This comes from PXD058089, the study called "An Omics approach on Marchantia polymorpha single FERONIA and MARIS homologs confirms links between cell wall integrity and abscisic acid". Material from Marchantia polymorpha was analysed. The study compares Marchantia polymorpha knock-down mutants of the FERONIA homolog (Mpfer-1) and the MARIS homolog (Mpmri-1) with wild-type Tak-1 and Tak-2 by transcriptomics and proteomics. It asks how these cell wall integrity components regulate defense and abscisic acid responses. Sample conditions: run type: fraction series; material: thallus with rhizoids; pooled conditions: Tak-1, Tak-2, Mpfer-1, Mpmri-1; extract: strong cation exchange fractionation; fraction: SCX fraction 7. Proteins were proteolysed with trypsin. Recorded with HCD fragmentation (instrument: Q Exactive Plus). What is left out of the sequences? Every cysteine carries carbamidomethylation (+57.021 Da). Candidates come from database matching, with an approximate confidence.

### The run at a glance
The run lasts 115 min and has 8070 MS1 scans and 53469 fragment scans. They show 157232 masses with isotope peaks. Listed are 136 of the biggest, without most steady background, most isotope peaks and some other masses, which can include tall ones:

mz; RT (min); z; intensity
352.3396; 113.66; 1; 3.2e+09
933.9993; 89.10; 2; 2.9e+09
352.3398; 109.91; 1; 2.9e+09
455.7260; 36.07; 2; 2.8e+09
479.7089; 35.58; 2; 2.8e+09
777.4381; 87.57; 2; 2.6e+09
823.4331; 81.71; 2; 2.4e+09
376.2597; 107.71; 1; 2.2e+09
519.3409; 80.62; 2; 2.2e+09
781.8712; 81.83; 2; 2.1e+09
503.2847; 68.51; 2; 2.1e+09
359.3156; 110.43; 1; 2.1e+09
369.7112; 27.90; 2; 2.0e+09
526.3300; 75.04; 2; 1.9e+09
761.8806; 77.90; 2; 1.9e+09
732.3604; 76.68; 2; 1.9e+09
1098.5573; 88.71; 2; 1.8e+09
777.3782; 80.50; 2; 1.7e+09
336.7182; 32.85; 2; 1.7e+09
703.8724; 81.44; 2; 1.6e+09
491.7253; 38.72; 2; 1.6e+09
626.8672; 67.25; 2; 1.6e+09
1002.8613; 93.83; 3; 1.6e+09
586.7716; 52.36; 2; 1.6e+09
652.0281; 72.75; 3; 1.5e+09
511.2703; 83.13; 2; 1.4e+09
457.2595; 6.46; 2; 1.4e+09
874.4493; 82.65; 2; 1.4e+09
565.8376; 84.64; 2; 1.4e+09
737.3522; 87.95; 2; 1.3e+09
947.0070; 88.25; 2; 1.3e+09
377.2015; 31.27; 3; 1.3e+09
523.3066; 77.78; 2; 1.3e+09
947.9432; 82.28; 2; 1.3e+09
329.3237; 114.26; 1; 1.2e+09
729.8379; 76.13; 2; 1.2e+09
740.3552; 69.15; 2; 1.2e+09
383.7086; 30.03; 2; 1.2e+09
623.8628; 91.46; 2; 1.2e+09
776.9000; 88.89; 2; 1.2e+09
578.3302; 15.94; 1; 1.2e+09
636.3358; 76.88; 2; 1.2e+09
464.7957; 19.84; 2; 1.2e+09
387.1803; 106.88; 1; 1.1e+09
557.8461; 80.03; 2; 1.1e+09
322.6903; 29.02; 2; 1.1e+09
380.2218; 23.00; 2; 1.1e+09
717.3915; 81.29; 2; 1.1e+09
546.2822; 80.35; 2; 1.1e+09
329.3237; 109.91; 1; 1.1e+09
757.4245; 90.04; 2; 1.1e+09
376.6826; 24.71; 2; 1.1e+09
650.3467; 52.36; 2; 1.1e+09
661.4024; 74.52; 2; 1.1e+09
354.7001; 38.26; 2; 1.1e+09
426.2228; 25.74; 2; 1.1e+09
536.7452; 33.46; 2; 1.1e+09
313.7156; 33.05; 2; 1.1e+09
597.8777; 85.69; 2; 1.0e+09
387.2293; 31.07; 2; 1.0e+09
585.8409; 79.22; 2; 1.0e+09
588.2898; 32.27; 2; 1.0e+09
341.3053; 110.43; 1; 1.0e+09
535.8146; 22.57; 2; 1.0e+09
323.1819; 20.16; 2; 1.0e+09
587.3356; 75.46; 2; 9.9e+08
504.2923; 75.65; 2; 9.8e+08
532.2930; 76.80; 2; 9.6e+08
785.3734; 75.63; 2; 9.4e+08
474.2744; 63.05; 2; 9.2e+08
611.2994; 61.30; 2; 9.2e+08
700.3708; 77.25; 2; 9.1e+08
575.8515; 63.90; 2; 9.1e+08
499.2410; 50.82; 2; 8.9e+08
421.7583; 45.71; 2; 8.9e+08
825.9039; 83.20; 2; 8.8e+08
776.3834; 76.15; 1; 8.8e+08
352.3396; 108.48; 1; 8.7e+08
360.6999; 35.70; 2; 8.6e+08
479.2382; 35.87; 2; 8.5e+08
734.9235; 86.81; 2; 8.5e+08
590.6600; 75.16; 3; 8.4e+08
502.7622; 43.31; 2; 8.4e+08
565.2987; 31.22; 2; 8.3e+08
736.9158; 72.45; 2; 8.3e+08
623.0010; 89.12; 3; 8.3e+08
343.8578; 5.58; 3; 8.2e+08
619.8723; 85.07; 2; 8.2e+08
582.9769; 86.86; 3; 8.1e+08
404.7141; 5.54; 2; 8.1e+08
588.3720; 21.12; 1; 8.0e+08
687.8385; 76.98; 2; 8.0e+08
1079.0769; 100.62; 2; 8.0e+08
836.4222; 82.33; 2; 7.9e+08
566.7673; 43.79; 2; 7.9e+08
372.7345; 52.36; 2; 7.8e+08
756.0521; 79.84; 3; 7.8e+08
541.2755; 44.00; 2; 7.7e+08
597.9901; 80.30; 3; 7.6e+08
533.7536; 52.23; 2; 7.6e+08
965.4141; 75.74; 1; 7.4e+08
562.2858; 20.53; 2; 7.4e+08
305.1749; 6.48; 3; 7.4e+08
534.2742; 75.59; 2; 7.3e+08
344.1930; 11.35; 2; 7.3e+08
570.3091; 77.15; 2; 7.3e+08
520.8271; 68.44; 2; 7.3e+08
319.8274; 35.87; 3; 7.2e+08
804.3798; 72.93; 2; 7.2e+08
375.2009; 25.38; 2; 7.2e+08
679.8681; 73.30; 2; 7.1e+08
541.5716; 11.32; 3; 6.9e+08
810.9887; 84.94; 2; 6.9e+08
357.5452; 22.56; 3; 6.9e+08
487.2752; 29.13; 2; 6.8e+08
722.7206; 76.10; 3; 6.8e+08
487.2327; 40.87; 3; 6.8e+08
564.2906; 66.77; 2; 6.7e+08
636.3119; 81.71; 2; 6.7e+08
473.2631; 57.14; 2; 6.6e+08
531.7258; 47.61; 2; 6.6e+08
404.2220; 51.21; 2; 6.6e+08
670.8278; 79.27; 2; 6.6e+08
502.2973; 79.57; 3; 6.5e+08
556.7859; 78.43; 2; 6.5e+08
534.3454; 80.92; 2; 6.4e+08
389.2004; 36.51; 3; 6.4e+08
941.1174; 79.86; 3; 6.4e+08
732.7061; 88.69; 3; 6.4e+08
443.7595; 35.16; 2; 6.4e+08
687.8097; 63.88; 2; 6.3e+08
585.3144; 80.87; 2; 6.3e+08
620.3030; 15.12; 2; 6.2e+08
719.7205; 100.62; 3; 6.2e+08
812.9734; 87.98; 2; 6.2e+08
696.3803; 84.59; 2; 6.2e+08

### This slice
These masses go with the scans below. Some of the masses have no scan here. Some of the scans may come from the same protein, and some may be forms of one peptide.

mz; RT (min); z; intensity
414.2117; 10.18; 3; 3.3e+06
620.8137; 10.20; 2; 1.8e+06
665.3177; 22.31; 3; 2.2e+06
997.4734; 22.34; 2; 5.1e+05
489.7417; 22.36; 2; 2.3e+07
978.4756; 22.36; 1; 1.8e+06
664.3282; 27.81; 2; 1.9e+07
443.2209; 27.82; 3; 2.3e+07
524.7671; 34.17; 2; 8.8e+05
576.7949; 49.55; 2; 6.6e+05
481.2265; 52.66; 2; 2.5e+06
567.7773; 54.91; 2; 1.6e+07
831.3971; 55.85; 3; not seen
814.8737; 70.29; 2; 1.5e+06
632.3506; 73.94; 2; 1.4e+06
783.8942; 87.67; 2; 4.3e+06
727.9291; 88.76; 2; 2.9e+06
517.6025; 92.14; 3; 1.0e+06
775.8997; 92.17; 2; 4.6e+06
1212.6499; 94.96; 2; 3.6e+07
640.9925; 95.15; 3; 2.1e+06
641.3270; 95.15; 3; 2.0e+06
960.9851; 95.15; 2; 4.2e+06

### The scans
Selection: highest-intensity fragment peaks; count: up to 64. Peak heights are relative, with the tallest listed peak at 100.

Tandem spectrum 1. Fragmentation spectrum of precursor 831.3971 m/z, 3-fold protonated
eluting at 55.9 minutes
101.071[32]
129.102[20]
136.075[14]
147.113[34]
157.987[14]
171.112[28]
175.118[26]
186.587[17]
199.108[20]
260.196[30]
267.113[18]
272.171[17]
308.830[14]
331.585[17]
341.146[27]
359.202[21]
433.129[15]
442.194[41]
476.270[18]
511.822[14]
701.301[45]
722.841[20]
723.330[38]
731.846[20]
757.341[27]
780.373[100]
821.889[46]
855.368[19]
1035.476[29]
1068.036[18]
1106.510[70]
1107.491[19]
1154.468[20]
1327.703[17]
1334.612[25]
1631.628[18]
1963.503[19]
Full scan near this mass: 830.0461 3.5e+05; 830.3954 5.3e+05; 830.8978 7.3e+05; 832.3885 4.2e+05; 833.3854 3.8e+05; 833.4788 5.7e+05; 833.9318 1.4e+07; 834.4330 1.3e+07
Peaks accounted for: -
Candidate: none found

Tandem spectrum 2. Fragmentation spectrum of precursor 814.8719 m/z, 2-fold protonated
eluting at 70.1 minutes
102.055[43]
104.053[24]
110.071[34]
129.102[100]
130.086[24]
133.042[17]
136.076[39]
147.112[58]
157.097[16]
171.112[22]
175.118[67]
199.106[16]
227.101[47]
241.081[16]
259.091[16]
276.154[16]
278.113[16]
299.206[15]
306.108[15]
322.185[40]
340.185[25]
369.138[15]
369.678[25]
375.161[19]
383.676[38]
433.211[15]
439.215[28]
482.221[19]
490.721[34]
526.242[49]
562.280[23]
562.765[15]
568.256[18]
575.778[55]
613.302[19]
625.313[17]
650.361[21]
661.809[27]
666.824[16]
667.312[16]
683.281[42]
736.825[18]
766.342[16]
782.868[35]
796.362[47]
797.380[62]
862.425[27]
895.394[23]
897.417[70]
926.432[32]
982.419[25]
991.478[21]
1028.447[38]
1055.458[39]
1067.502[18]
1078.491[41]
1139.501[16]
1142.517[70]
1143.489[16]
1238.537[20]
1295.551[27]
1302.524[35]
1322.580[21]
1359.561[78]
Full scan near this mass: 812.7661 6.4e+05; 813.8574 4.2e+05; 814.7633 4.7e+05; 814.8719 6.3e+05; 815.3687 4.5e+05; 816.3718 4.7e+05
Peaks accounted for: 102.055 (E immonium), 104.053 (M immonium), 129.102 (a2), 133.042 (C(cam) immonium), 157.097 (b2), 175.118 (y1), 322.185 (y2), 650.361 (y5), 736.825 (y12 2+), 782.868 (p-CH4SO 2+), 926.432 (y7), 991.478 (y8-CH4SO), 1142.517 (y9), 1238.537 (y10-CH4SO), 1302.524 (y10), 1359.561 (y11)
Candidate: VGIGCSEEM[+15.9949]NTLFR 99%
From: HTH La-type RNA-binding domain-containing protein (AXG93_3932s1120, A0A176VHF9)

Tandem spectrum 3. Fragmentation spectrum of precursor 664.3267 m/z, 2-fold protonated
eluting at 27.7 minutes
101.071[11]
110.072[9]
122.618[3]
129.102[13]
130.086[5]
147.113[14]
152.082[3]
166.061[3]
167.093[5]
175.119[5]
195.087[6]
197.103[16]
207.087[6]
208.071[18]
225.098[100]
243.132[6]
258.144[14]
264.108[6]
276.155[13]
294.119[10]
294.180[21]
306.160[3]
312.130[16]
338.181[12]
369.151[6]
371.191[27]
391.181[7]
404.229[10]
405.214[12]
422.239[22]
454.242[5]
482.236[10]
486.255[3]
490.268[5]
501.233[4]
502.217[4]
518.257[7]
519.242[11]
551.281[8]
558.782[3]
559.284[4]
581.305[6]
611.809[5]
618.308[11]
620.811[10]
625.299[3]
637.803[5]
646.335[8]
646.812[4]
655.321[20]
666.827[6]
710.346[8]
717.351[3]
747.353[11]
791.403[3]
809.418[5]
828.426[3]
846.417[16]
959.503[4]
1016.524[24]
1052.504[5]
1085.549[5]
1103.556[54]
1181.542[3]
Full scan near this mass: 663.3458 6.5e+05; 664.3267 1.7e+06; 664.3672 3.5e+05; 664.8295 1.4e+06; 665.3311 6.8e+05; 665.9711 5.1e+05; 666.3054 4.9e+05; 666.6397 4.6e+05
Peaks accounted for: 101.071 (Q immonium), 110.072 (H immonium), 129.102 (y1-H2O), 130.086 (y1-NH3), 147.113 (y1), 197.103 (a2), 207.087 (b2-H2O), 225.098 (b2), 258.144 (y2-H2O), 276.155 (y2), 294.119 (b3-H2O), 312.130 (b3), 369.151 (b4), 391.181 (y3), 405.214 (b8 2+), 454.242 (a5), 482.236 (b5), 501.233 (y4-H2O), 502.217 (y4-NH3), 519.242 (y4), 581.305 (b6), 611.809 (y11-H2O 2+), 618.308 (y5), 620.811 (y11 2+), 655.321 (p-H2O 2+), 710.346 (b7), 747.353 (y6), 791.403 (b8-H2O), 809.418 (b8), 846.417 (y7), 959.503 (y8), 1016.524 (y9), 1052.504 (b10), 1085.549 (y10-H2O), 1103.556 (y10), 1181.542 (b11)
Candidate: SHSGLVEVQDEK 99%
From: HTH La-type RNA-binding domain-containing protein (AXG93_3932s1120, A0A176VHF9)

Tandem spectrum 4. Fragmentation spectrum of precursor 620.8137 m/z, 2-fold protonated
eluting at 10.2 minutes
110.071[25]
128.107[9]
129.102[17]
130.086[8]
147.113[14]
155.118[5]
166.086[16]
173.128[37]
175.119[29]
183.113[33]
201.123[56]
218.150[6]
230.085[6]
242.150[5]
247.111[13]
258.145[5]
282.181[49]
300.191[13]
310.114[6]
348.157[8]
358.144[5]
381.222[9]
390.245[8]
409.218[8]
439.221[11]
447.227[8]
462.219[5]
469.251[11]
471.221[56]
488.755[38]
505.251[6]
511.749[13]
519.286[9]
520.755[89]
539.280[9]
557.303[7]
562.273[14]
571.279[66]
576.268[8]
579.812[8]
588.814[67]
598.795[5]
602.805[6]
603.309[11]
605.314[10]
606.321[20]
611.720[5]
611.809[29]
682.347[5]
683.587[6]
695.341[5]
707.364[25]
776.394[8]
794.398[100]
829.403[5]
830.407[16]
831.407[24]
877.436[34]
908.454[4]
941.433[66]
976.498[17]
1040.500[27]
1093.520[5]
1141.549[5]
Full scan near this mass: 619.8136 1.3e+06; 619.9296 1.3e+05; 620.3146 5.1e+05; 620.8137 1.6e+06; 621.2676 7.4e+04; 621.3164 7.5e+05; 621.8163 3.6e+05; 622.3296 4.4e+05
Peaks accounted for: 173.128 (a2), 175.119 (y1), 183.113 (b2-H2O), 201.123 (b2), 247.111 (int. VM[+15.9949]), 282.181 (b3-H2O), 300.191 (b3), 348.157 (int. TVM[+15.9949]), 390.245 (y3), 439.221 (y8-CH4SO 2+), 447.227 (b4), 462.219 (y8-H2O 2+), 471.221 (y8 2+), 488.755 (y9-CH4SO 2+), 511.749 (y9-H2O 2+), 519.286 (y4), 520.755 (y9 2+), 539.280 (y10-CH4SO 2+), 562.273 (y10-H2O 2+), 571.279 (y10 2+), 588.814 (p-CH4SO 2+), 606.321 (y5), 611.809 (p-H2O 2+), 707.364 (y6), 776.394 (y7-H2O), 794.398 (y7), 877.436 (y8-CH4SO), 941.433 (y8), 976.498 (y9-CH4SO), 1040.500 (y9), 1141.549 (y10)
Candidate: VTVM[+15.9949]STSESKR 99%
From: Enoyl reductase (ER) domain-containing protein (Mp_3g16070, A0AAF6B1B7)

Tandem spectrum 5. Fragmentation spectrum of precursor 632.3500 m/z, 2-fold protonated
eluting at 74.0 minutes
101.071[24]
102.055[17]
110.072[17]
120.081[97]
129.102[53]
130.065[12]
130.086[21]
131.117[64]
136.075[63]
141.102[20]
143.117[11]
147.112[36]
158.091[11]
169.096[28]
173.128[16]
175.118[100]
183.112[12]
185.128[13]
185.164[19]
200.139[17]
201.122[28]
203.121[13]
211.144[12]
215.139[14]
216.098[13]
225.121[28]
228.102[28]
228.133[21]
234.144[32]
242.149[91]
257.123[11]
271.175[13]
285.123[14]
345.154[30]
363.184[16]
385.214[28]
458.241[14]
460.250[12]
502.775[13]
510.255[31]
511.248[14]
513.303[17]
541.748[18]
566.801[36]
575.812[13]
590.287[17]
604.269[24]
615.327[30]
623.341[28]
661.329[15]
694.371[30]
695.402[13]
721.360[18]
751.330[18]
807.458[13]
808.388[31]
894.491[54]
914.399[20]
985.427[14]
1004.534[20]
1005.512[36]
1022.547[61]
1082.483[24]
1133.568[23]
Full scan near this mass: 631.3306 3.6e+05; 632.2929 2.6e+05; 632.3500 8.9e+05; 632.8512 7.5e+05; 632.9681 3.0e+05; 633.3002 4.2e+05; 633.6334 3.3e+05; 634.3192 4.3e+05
Peaks accounted for: 101.071 (Q immonium), 102.055 (E immonium), 120.081 (F immonium), 129.102 (y1-H2O), 130.086 (y1-NH3), 147.112 (y1), 225.121 (b2-NH3), 234.144 (y2), 242.149 (b2), 363.184 (y3), 502.775 (y9-H2O 2+), 510.255 (y4), 566.801 (y10-H2O 2+), 575.812 (y10 2+), 623.341 (y5), 694.371 (y6), 807.458 (y7), 894.491 (y8), 1004.534 (y9-H2O), 1005.512 (y9-NH3), 1022.547 (y9), 1133.568 (y10-NH3)
Candidate: LQQSLALFESK 99%
From: Ribosomal RNA-processing protein 8 (AXG93_812s1040, A0A176VXR0)

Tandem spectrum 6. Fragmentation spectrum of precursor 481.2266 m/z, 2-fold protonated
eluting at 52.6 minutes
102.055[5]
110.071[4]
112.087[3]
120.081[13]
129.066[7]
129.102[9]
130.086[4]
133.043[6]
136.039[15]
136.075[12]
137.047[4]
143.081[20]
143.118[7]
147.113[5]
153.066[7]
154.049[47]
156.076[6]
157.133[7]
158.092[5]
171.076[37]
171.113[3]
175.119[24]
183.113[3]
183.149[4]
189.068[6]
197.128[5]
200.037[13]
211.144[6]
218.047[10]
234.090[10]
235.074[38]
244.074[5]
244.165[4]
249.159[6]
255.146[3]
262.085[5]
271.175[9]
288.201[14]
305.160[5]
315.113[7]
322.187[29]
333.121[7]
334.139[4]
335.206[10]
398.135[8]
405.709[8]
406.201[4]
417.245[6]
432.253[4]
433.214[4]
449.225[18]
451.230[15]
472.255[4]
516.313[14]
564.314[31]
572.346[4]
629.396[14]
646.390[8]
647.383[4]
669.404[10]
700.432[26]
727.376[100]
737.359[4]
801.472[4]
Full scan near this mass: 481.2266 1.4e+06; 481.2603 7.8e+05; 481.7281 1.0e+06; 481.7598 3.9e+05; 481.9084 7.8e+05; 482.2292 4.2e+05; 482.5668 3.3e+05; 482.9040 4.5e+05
Peaks accounted for: 102.055 (E immonium), 112.087 (R-NH3 immonium), 120.081 (F immonium), 136.075 (Y immonium), 158.092 (y1-NH3), 171.076 (b2-CH4SO), 175.119 (y1), 235.074 (b2), 305.160 (y2-NH3), 322.187 (y2), 334.139 (b3-CH4SO), 398.135 (b3), 433.214 (y3-H2O), 449.225 (p-CH4SO 2+), 451.230 (y3), 564.314 (y4), 727.376 (y5)
Candidate: SM[+15.9949]YIEFR 99%
From: HTH La-type RNA-binding domain-containing protein (AXG93_3932s1120, A0A176VHF9)

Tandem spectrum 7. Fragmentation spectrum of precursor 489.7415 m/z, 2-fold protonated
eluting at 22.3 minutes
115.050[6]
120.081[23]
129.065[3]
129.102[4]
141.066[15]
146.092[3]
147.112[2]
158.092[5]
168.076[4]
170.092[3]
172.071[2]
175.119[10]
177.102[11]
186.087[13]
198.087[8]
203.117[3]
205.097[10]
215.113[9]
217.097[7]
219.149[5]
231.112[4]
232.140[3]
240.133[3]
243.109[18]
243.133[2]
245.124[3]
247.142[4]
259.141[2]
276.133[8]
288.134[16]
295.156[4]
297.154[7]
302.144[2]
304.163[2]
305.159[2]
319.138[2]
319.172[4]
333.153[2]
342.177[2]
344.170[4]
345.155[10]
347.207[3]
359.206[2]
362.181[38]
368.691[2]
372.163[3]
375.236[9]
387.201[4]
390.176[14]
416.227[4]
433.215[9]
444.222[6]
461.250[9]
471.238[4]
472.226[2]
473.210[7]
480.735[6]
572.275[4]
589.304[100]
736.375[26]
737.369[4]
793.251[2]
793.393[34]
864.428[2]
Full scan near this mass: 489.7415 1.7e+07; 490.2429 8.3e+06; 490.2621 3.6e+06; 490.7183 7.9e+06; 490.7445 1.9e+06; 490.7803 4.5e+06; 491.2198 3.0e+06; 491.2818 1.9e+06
Peaks accounted for: 115.050 (b2), 120.081 (F immonium), 129.065 (int. GA), 158.092 (a3), 168.076 (b3-H2O), 172.071 (int. GN), 175.119 (y1), 177.102 (int. GF-CO), 186.087 (b3), 205.097 (int. GF), 215.113 (y2-NH3), 219.149 (int. FV-CO), 232.140 (y2), 243.109 (b4), 247.142 (int. FV), 276.133 (int. AGF), 295.156 (y6 2+), 302.144 (y3-NH3), 304.163 (int. GFV), 319.172 (y3), 333.153 (int. GAGF), 362.181 (a5), 368.691 (y7 2+), 372.163 (b5-H2O), 390.176 (b5), 433.215 (y4), 471.238 (b6-H2O), 472.226 (y5-H2O), 473.210 (y5-NH3), 480.735 (p-H2O 2+), 572.275 (y6-NH3), 589.304 (y6), 736.375 (y7), 793.393 (y8), 864.428 (y9)
Candidate: GGAGFVGNSGR 99%
From: HTH La-type RNA-binding domain-containing protein (AXG93_3932s1120, A0A176VHF9)

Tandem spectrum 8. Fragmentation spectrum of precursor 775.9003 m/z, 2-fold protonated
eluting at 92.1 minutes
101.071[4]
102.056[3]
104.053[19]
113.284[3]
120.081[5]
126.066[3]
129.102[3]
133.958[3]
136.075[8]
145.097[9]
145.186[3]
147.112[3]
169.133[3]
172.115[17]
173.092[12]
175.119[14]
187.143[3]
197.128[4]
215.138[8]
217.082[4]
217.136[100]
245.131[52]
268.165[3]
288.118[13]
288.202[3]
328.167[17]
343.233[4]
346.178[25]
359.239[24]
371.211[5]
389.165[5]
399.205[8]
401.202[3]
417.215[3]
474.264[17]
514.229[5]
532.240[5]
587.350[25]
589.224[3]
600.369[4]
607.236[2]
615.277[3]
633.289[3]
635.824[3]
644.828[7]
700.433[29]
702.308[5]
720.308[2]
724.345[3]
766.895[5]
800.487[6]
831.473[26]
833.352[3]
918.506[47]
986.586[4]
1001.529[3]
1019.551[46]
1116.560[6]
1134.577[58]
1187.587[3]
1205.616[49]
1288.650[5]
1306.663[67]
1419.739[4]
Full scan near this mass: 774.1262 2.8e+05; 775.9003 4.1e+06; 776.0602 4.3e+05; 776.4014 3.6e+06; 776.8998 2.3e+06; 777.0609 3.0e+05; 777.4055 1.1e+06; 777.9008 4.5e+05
Peaks accounted for: 104.053 (M immonium), 145.097 (int. TA-CO), 173.092 (int. TA), 175.119 (y1), 187.143 (int. LT-CO), 197.128 (int. LT-H2O), 215.138 (int. LT), 217.082 (int. DT), 217.136 (a2), 245.131 (b2), 288.118 (int. TAD), 288.202 (y2), 328.167 (b3-H2O), 346.178 (b3), 359.239 (y3), 389.165 (int. TADT), 399.205 (b4-H2O), 401.202 (int. LTAD), 417.215 (b4), 474.264 (y4), 514.229 (b5-H2O), 532.240 (b5), 587.350 (y5), 615.277 (b6-H2O), 633.289 (b6), 644.828 (y12-H2O 2+), 700.433 (y6), 702.308 (b7-H2O), 766.895 (p-H2O 2+), 831.473 (y7), 833.352 (b8-H2O), 918.506 (y8), 1019.551 (y9), 1116.560 (y10-H2O), 1134.577 (y10), 1205.616 (y11), 1288.650 (y12-H2O), 1306.663 (y12), 1419.739 (y13)
Candidate: MLTADTSMILDALR 99%
From: HTH La-type RNA-binding domain-containing protein (AXG93_3932s1120, A0A176VHF9)
Probably mixed in: YEDNFDQLSNLSVSIVSAPVK (3+), giving 147.112 (y1), 343.233 (y3), 600.369 (y6), 800.487 (y8), 986.586 (y10)

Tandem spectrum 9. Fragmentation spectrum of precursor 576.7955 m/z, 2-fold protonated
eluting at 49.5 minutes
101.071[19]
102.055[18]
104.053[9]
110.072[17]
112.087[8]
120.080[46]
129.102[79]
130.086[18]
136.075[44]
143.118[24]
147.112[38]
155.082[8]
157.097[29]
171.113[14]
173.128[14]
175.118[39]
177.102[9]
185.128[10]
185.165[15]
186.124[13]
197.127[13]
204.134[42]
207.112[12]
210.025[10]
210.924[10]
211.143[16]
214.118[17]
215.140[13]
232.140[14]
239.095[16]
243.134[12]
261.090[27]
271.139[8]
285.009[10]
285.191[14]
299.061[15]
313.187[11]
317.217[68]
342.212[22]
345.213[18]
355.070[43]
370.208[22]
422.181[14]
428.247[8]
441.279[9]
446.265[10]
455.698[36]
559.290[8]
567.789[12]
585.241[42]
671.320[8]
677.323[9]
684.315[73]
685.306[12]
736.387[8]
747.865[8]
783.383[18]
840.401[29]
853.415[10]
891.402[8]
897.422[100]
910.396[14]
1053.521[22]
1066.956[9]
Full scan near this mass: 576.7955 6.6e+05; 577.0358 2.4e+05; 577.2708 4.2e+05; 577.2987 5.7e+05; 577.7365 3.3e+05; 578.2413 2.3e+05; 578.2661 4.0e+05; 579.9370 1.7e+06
Peaks accounted for: 112.087 (R-NH3 immonium), 129.102 (a2), 136.075 (Y immonium), 157.097 (b2), 175.118 (y1), 214.118 (int. GVG), 271.139 (int. GVGG), 285.191 (a4), 313.187 (b4), 342.212 (a5), 370.208 (b5), 422.181 (y3), 567.789 (p-H2O 2+), 585.241 (y4), 684.315 (y5), 783.383 (y6), 840.401 (y7), 897.422 (y8), 1053.521 (y10)
Candidate: VGVGGVVYSCR 99%
From: a variant or close relative of Enoyl reductase (ER) domain-containing protein (Mp_3g16070, A0AAF6B1B7)

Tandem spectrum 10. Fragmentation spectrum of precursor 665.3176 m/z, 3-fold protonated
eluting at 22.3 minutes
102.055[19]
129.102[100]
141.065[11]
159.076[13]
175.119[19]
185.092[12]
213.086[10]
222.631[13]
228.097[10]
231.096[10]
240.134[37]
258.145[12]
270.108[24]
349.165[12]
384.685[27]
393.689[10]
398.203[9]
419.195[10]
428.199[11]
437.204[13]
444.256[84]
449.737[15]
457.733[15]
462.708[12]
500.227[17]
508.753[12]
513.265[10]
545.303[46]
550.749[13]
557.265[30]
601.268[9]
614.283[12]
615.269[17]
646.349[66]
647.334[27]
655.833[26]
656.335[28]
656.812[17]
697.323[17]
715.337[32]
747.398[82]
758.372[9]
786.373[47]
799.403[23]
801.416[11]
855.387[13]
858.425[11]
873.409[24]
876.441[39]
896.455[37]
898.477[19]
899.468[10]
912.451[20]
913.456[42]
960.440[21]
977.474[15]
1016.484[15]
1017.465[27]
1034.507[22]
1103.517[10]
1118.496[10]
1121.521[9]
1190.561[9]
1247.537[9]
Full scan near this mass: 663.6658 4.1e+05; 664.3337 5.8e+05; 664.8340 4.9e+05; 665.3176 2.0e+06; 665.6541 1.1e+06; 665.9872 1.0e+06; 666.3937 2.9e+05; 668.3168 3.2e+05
Peaks accounted for: 102.055 (E immonium), 141.065 (int. GT-H2O), 159.076 (int. GT), 175.119 (y1), 185.092 (int. PS), 213.086 (int. TE-H2O), 222.631 (y4 2+), 231.096 (int. TE), 349.165 (b7-H2O 2+), 384.685 (b8-H2O 2+), 393.689 (b8 2+), 428.199 (b9-H2O 2+), 437.204 (b9 2+), 444.256 (y4), 500.227 (b11-H2O 2+), 508.753 (y10-H2O 2+), 545.303 (y5), 550.749 (b12-H2O 2+), 557.265 (b5), 614.283 (b6), 615.269 (b13-H2O 2+), 646.349 (y6), 697.323 (b7-H2O), 715.337 (b7), 747.398 (y7), 758.372 (a8), 786.373 (b8), 855.387 (b9-H2O), 858.425 (y8-H2O), 873.409 (b9), 876.441 (y8), 960.440 (b10), 977.474 (y9), 1016.484 (y10-H2O), 1017.465 (b11), 1034.507 (y10), 1103.517 (y11-H2O), 1118.496 (b12), 1190.561 (y12-H2O), 1247.537 (b13)
Candidate: RTPSDGTASSGTETTTPTAR 99%
From: HTH La-type RNA-binding domain-containing protein (AXG93_3932s1120, A0A176VHF9)

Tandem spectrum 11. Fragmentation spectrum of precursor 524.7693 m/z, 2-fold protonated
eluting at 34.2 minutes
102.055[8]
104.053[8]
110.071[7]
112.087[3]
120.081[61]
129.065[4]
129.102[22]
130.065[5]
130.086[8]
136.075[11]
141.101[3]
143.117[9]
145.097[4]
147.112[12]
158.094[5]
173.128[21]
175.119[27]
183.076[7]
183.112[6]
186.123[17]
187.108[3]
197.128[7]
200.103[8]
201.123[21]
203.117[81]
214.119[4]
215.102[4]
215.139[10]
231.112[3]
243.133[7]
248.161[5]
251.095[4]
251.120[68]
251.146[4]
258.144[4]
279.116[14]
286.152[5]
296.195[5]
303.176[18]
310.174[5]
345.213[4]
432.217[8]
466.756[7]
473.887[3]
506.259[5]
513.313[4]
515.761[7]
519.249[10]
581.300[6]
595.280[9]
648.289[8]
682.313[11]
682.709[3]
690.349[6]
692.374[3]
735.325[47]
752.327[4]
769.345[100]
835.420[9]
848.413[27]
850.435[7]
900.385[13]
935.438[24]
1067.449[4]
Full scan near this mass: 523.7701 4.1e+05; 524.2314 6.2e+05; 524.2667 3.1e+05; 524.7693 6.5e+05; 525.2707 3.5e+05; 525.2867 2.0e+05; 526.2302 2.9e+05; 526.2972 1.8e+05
Peaks accounted for: 102.055 (E immonium), 112.087 (R-NH3 immonium), 158.094 (y1-NH3), 173.128 (a2), 175.119 (y1), 183.112 (b2-H2O), 201.123 (b2), 251.120 (y5-H2O 2+), 286.152 (y3-NH3), 296.195 (b3-H2O), 303.176 (y3), 432.217 (y4), 515.761 (p-H2O 2+), 519.249 (y5), 648.289 (y6), 735.325 (y7), 848.413 (y8), 935.438 (y9)
Candidate: ISISESEGAR 99%
From: HTH La-type RNA-binding domain-containing protein (AXG93_3932s1120, A0A176VHF9)
Probably mixed in: FMSSYEQR (2+), giving 279.116 (b2), 595.280 (y4), 682.313 (y5), 769.345 (y6), 900.385 (y7)

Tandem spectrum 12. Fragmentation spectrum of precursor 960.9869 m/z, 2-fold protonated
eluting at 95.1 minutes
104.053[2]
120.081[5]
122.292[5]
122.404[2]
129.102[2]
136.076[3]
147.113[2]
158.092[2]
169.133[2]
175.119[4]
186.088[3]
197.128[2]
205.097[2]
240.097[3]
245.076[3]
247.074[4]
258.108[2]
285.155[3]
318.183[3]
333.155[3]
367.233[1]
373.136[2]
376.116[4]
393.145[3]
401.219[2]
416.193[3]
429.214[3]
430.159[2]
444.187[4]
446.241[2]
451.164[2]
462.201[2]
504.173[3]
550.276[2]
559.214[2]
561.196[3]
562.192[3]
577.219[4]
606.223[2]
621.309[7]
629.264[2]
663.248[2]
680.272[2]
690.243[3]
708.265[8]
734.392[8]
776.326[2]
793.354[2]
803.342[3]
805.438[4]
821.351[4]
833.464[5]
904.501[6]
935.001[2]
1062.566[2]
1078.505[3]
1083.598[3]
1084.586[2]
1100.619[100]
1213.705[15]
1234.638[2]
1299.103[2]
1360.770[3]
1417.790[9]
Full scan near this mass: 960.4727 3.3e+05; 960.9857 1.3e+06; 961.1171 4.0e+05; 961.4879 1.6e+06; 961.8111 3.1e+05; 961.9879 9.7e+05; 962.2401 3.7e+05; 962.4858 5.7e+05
Peaks accounted for: 104.053 (M immonium), 120.081 (F immonium), 158.092 (y1-NH3), 169.133 (int. PV-CO), 175.119 (y1), 186.088 (int. QG), 197.128 (int. PV), 205.097 (int. GF), 240.097 (int. EQ-H2O), 245.076 (int. DE), 247.074 (b2), 258.108 (int. EQ), 318.183 (int. GFI), 333.155 (int. QGF), 367.233 (int. PVAV), 373.136 (int. DEQ), 376.116 (b3), 430.159 (int. DEQG), 446.241 (int. QGFI), 504.173 (b4), 550.276 (y4), 561.196 (b5), 621.309 (y5), 680.272 (a6), 708.265 (b6), 734.392 (y6), 793.354 (a7), 803.342 (b7-H2O), 821.351 (b7), 833.464 (y7), 904.501 (y8), 1083.598 (y10-NH3), 1100.619 (y10), 1213.705 (y11), 1360.770 (y12), 1417.790 (y13)
Candidate: MDEQGFIPVAVIANFNR 99%
From: HTH La-type RNA-binding domain-containing protein (AXG93_3932s1120, A0A176VHF9)

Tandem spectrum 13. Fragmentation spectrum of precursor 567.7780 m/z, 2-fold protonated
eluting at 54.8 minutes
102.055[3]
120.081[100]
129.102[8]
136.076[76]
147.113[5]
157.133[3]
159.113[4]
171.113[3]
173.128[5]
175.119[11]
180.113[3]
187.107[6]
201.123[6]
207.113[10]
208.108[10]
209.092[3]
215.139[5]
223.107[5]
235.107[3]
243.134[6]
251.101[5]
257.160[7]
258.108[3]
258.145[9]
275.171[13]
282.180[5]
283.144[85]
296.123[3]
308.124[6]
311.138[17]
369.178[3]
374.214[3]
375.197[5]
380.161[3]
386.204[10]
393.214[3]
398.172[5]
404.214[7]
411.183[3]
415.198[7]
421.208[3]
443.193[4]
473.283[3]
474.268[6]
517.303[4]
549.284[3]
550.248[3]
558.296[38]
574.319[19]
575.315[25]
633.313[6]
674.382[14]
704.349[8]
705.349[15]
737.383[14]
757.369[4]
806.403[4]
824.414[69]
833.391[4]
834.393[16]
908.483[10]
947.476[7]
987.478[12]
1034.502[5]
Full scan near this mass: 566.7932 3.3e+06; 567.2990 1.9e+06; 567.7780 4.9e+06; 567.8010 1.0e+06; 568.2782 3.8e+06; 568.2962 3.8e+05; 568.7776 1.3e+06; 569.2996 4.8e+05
Peaks accounted for: 102.055 (E immonium), 120.081 (F immonium), 129.102 (y1-H2O), 136.076 (Y immonium), 147.113 (y1), 171.113 (int. GL), 215.139 (int. LE-CO), 223.107 (int. YS-CO), 243.134 (int. LE), 251.101 (int. YS), 257.160 (y2-H2O), 258.108 (int. EQ), 258.145 (y2-NH3), 275.171 (y2), 283.144 (a2), 308.124 (int. SYG), 311.138 (b2), 380.161 (b3-H2O), 386.204 (y3-H2O), 398.172 (b3), 404.214 (y3), 421.208 (int. SYGL), 517.303 (y4), 574.319 (y5), 737.383 (y6), 806.403 (y7-H2O), 824.414 (y7), 987.478 (y8)
Candidate: FYSYGLEQK 99%
From: HTH La-type RNA-binding domain-containing protein (AXG93_3932s1120, A0A176VHF9)
Probably mixed in: VSLEACVQAR (2+), giving 175.119 (y1), 187.107 (b2), 374.214 (y3), 473.283 (y4), 633.313 (y5), 704.349 (y6), 833.391 (y7)

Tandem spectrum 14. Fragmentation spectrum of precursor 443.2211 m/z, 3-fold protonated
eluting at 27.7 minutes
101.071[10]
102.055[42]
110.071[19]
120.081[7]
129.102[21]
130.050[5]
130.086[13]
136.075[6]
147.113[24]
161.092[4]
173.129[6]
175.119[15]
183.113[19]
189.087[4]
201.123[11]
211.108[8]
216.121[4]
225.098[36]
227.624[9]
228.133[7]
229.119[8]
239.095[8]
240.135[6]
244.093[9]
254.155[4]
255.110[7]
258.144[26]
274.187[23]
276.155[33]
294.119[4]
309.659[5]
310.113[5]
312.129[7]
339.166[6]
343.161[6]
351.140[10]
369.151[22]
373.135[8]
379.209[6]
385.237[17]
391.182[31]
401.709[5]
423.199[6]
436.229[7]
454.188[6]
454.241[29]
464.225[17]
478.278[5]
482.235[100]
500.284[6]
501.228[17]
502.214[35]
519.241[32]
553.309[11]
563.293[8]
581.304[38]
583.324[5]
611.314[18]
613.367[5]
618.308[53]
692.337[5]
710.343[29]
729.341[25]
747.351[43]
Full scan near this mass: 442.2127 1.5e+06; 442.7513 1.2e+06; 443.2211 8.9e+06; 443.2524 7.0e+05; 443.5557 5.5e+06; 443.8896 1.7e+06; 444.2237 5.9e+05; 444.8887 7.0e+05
The same neutral mass as scan 3, at another charge and at about the same time. Recurring here: that scan's b6, b7, y1, y2, y3, y4, y5 and y6.
Peaks accounted for: 101.071 (Q immonium), 102.055 (E immonium), 110.071 (H immonium), 129.102 (y1-H2O), 130.086 (y1-NH3), 147.113 (y1), 201.123 (int. VE-CO), 211.108 (int. VE-H2O), 225.098 (b2), 228.133 (int. VQ), 229.119 (int. VE), 244.093 (int. QD), 258.144 (y2-H2O), 276.155 (y2), 294.119 (b3-H2O), 309.659 (y5 2+), 312.129 (b3), 343.161 (int. VQD), 351.140 (b4-H2O), 369.151 (b4), 373.135 (int. QDE), 391.182 (y3), 454.241 (a5), 464.225 (b5-H2O), 482.235 (b5), 501.228 (y4-H2O), 502.214 (y4-NH3), 519.241 (y4), 553.309 (a6), 563.293 (b6-H2O), 581.304 (b6), 618.308 (y5), 692.337 (b7-H2O), 710.343 (b7), 729.341 (y6-H2O), 747.351 (y6)
Candidate: SHSGLVEVQDEK 99%
From: HTH La-type RNA-binding domain-containing protein (AXG93_3932s1120, A0A176VHF9)

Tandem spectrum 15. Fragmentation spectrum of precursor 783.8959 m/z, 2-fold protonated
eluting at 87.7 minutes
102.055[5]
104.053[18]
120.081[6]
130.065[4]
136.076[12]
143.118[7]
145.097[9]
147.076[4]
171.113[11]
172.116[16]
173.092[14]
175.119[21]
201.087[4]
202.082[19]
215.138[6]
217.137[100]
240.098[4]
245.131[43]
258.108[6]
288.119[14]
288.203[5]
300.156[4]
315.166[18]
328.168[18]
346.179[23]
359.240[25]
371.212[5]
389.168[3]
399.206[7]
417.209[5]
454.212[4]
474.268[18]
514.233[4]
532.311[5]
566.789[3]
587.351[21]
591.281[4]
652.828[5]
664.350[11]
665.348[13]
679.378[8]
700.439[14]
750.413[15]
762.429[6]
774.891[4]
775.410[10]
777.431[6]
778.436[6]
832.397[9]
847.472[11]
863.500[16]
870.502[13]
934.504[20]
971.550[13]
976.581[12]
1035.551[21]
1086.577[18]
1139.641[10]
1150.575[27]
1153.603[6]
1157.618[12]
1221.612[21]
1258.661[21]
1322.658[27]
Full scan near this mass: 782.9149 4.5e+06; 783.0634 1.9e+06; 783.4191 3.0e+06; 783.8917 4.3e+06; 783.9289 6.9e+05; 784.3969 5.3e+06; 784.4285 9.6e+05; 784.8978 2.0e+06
Against scan 8, the neutral mass is about 15.99 Da heavier. Recurring here: scan 8's b2, b3, y1, y2, y3, y4, y5 and y6. Shifted by that mass: that scan's y7 to 847.472, y8 to 934.504, y9 to 1035.551, y10 to 1150.575, y11 to 1221.612.
Peaks accounted for: 104.053 (M immonium), 145.097 (int. TA-CO), 173.092 (int. TA), 175.119 (y1), 215.138 (int. LT), 217.137 (a2), 245.131 (b2), 288.119 (int. TAD), 288.203 (y2), 300.156 (int. LDA), 328.168 (b3-H2O), 346.179 (b3), 359.240 (y3), 389.168 (int. TADT), 399.206 (b4-H2O), 474.268 (y4), 514.233 (b5-H2O), 566.789 (y10-H2O 2+), 587.351 (y5), 652.828 (y12-H2O 2+), 700.439 (y6), 774.891 (p-H2O 2+), 847.472 (y7), 870.502 (y8-CH4SO), 934.504 (y8), 971.550 (y9-CH4SO), 1035.551 (y9), 1086.577 (y10-CH4SO), 1150.575 (y10), 1157.618 (y11-CH4SO), 1221.612 (y11), 1258.661 (y12-CH4SO), 1322.658 (y12)
Candidate: MLTADTSM[+15.9949]ILDALR 99%
From: HTH La-type RNA-binding domain-containing protein (AXG93_3932s1120, A0A176VHF9)
Probably mixed in: SNLVGM[+15.9949]GIIPLCFK (2+), giving 202.082 (b2), 315.166 (b3), 454.212 (y3), 664.350 (y5), 777.431 (y6)

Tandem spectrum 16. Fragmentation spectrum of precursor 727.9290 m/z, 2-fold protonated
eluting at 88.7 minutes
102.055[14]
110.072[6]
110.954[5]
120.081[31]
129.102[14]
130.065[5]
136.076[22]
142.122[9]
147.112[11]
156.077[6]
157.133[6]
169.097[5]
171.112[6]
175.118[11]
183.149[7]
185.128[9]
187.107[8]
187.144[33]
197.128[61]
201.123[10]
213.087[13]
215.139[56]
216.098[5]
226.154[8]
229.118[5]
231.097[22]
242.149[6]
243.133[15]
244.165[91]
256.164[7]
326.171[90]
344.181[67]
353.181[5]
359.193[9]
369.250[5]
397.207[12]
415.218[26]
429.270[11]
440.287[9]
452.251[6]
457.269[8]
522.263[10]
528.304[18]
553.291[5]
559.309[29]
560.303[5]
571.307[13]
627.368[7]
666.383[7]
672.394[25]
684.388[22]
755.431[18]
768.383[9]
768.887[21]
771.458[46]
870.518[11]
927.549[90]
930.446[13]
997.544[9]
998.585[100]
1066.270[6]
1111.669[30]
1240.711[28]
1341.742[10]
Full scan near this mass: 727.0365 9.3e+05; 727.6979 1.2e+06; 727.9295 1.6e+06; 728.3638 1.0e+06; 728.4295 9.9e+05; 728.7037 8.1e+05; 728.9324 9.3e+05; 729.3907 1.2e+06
Peaks accounted for: 102.055 (E immonium), 129.102 (y1-H2O), 147.112 (y1), 157.133 (int. IA-CO), 185.128 (int. IA), 187.144 (a2), 197.128 (b2-H2O), 201.123 (int. LS), 213.087 (int. DP), 215.139 (b2), 226.154 (y2-H2O), 229.118 (int. LD), 231.097 (int. TE), 242.149 (int. IAG), 243.133 (int. EI), 244.165 (y2), 256.164 (int. GVV), 326.171 (b3-H2O), 344.181 (b3), 359.193 (y3), 369.250 (int. GVVL), 415.218 (int. TEIA), 429.270 (a4), 457.269 (b4), 528.304 (b5), 559.309 (y5), 666.383 (b7-H2O), 672.394 (y6), 684.388 (b7), 771.458 (y7), 927.549 (y9), 998.585 (y10), 1111.669 (y11), 1240.711 (y12)
Candidate: ITEIAGVVLSLDPK 90%

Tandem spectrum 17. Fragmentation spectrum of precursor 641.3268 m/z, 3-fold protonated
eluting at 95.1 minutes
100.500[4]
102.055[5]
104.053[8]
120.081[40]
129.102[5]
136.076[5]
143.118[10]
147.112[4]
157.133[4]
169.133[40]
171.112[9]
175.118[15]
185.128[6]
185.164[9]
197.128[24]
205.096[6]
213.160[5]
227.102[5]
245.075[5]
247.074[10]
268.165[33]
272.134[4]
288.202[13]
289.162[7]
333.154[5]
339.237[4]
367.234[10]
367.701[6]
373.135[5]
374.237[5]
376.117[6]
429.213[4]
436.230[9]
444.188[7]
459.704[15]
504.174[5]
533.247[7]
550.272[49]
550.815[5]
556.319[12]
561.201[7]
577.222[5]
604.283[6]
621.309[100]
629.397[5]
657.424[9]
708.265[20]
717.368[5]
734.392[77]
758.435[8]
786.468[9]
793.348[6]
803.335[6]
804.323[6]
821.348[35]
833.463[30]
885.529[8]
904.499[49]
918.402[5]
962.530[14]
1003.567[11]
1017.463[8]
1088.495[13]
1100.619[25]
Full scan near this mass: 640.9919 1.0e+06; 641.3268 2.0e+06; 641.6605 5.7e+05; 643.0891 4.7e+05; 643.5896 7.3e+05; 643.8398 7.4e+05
Peaks accounted for: 102.055 (E immonium), 104.053 (M immonium), 120.081 (F immonium), 143.118 (int. VA-CO), 157.133 (int. IA-CO), 169.133 (int. PV-CO), 171.112 (int. VA), 175.118 (y1), 185.128 (int. IA), 185.164 (int. VI-CO), 197.128 (int. PV), 205.096 (int. GF), 213.160 (int. VI), 245.075 (int. DE), 247.074 (b2), 268.165 (int. PVA), 272.134 (y2-NH3), 289.162 (y2), 333.154 (int. QGF), 367.234 (int. PVAV), 367.701 (y6 2+), 373.135 (int. DEQ), 376.117 (b3), 436.230 (y3), 504.174 (b4), 533.247 (y4-NH3), 550.272 (y4), 550.815 (y10 2+), 561.201 (b5), 604.283 (y5-NH3), 621.309 (y5), 708.265 (b6), 717.368 (y6-NH3), 734.392 (y6), 803.335 (b7-H2O), 804.323 (b7-NH3), 821.348 (b7), 833.463 (y7), 904.499 (y8), 918.402 (b8), 1003.567 (y9), 1017.463 (b9), 1100.619 (y10)
Candidate: MDEQGFIPVAVIANFNR isolated at M+1 99%
From: HTH La-type RNA-binding domain-containing protein (AXG93_3932s1120, A0A176VHF9)

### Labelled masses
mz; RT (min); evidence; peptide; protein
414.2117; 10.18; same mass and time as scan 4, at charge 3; VTVM[+15.9949]STSESKR; Enoyl reductase (ER) domain-containing protein (A0AAF6B1B7)
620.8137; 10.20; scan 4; VTVM[+15.9949]STSESKR; Enoyl reductase (ER) domain-containing protein (A0AAF6B1B7)
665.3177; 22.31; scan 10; RTPSDGTASSGTETTTPTAR; HTH La-type RNA-binding domain-containing protein (A0A176VHF9)
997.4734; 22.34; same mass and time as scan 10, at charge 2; RTPSDGTASSGTETTTPTAR; HTH La-type RNA-binding domain-containing protein (A0A176VHF9)
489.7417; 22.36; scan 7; GGAGFVGNSGR; HTH La-type RNA-binding domain-containing protein (A0A176VHF9)
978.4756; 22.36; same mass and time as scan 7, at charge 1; GGAGFVGNSGR; HTH La-type RNA-binding domain-containing protein (A0A176VHF9)
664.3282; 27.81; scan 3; SHSGLVEVQDEK; HTH La-type RNA-binding domain-containing protein (A0A176VHF9)
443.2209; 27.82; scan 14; SHSGLVEVQDEK; HTH La-type RNA-binding domain-containing protein (A0A176VHF9)
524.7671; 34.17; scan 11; ISISESEGAR; HTH La-type RNA-binding domain-containing protein (A0A176VHF9)
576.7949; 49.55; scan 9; VGVGGVVYSCR; a variant or close relative of Enoyl reductase (ER) domain-containing protein (A0AAF6B1B7)
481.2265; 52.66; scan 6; SM[+15.9949]YIEFR; HTH La-type RNA-binding domain-containing protein (A0A176VHF9)
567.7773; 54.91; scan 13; FYSYGLEQK; HTH La-type RNA-binding domain-containing protein (A0A176VHF9)
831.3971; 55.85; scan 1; no label; -
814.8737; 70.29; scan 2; VGIGCSEEM[+15.9949]NTLFR; HTH La-type RNA-binding domain-containing protein (A0A176VHF9)
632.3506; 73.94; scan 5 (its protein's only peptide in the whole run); LQQSLALFESK; Ribosomal RNA-processing protein 8 (A0A176VXR0) (rests on one peptide)
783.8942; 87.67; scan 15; MLTADTSM[+15.9949]ILDALR; HTH La-type RNA-binding domain-containing protein (A0A176VHF9)
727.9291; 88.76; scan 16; ITEIAGVVLSLDPK; -
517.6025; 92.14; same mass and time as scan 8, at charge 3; MLTADTSMILDALR; HTH La-type RNA-binding domain-containing protein (A0A176VHF9)
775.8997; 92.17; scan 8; MLTADTSMILDALR; HTH La-type RNA-binding domain-containing protein (A0A176VHF9)
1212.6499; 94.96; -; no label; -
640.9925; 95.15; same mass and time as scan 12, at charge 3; MDEQGFIPVAVIANFNR; HTH La-type RNA-binding domain-containing protein (A0A176VHF9)
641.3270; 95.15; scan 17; MDEQGFIPVAVIANFNR isolated at M+1; HTH La-type RNA-binding domain-containing protein (A0A176VHF9)
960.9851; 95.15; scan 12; MDEQGFIPVAVIANFNR; HTH La-type RNA-binding domain-containing protein (A0A176VHF9)

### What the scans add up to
- Scans 2, 3, 6, 7, 8, 10, 11, 12, 13, 14, 15 and 17: 9 peptides of HTH La-type RNA-binding domain-containing protein (AXG93_3932s1120, A0A176VHF9). These scans cover residues 387-397, 520-536, 539-564, 747-756, 930-949, 1113-1126, 1139-1145 and 1166-1174 of its 1289 residues.
- Scans 4 and 9: 2 peptides of Enoyl reductase (ER) domain-containing protein (Mp_3g16070, A0AAF6B1B7) or of its close relatives.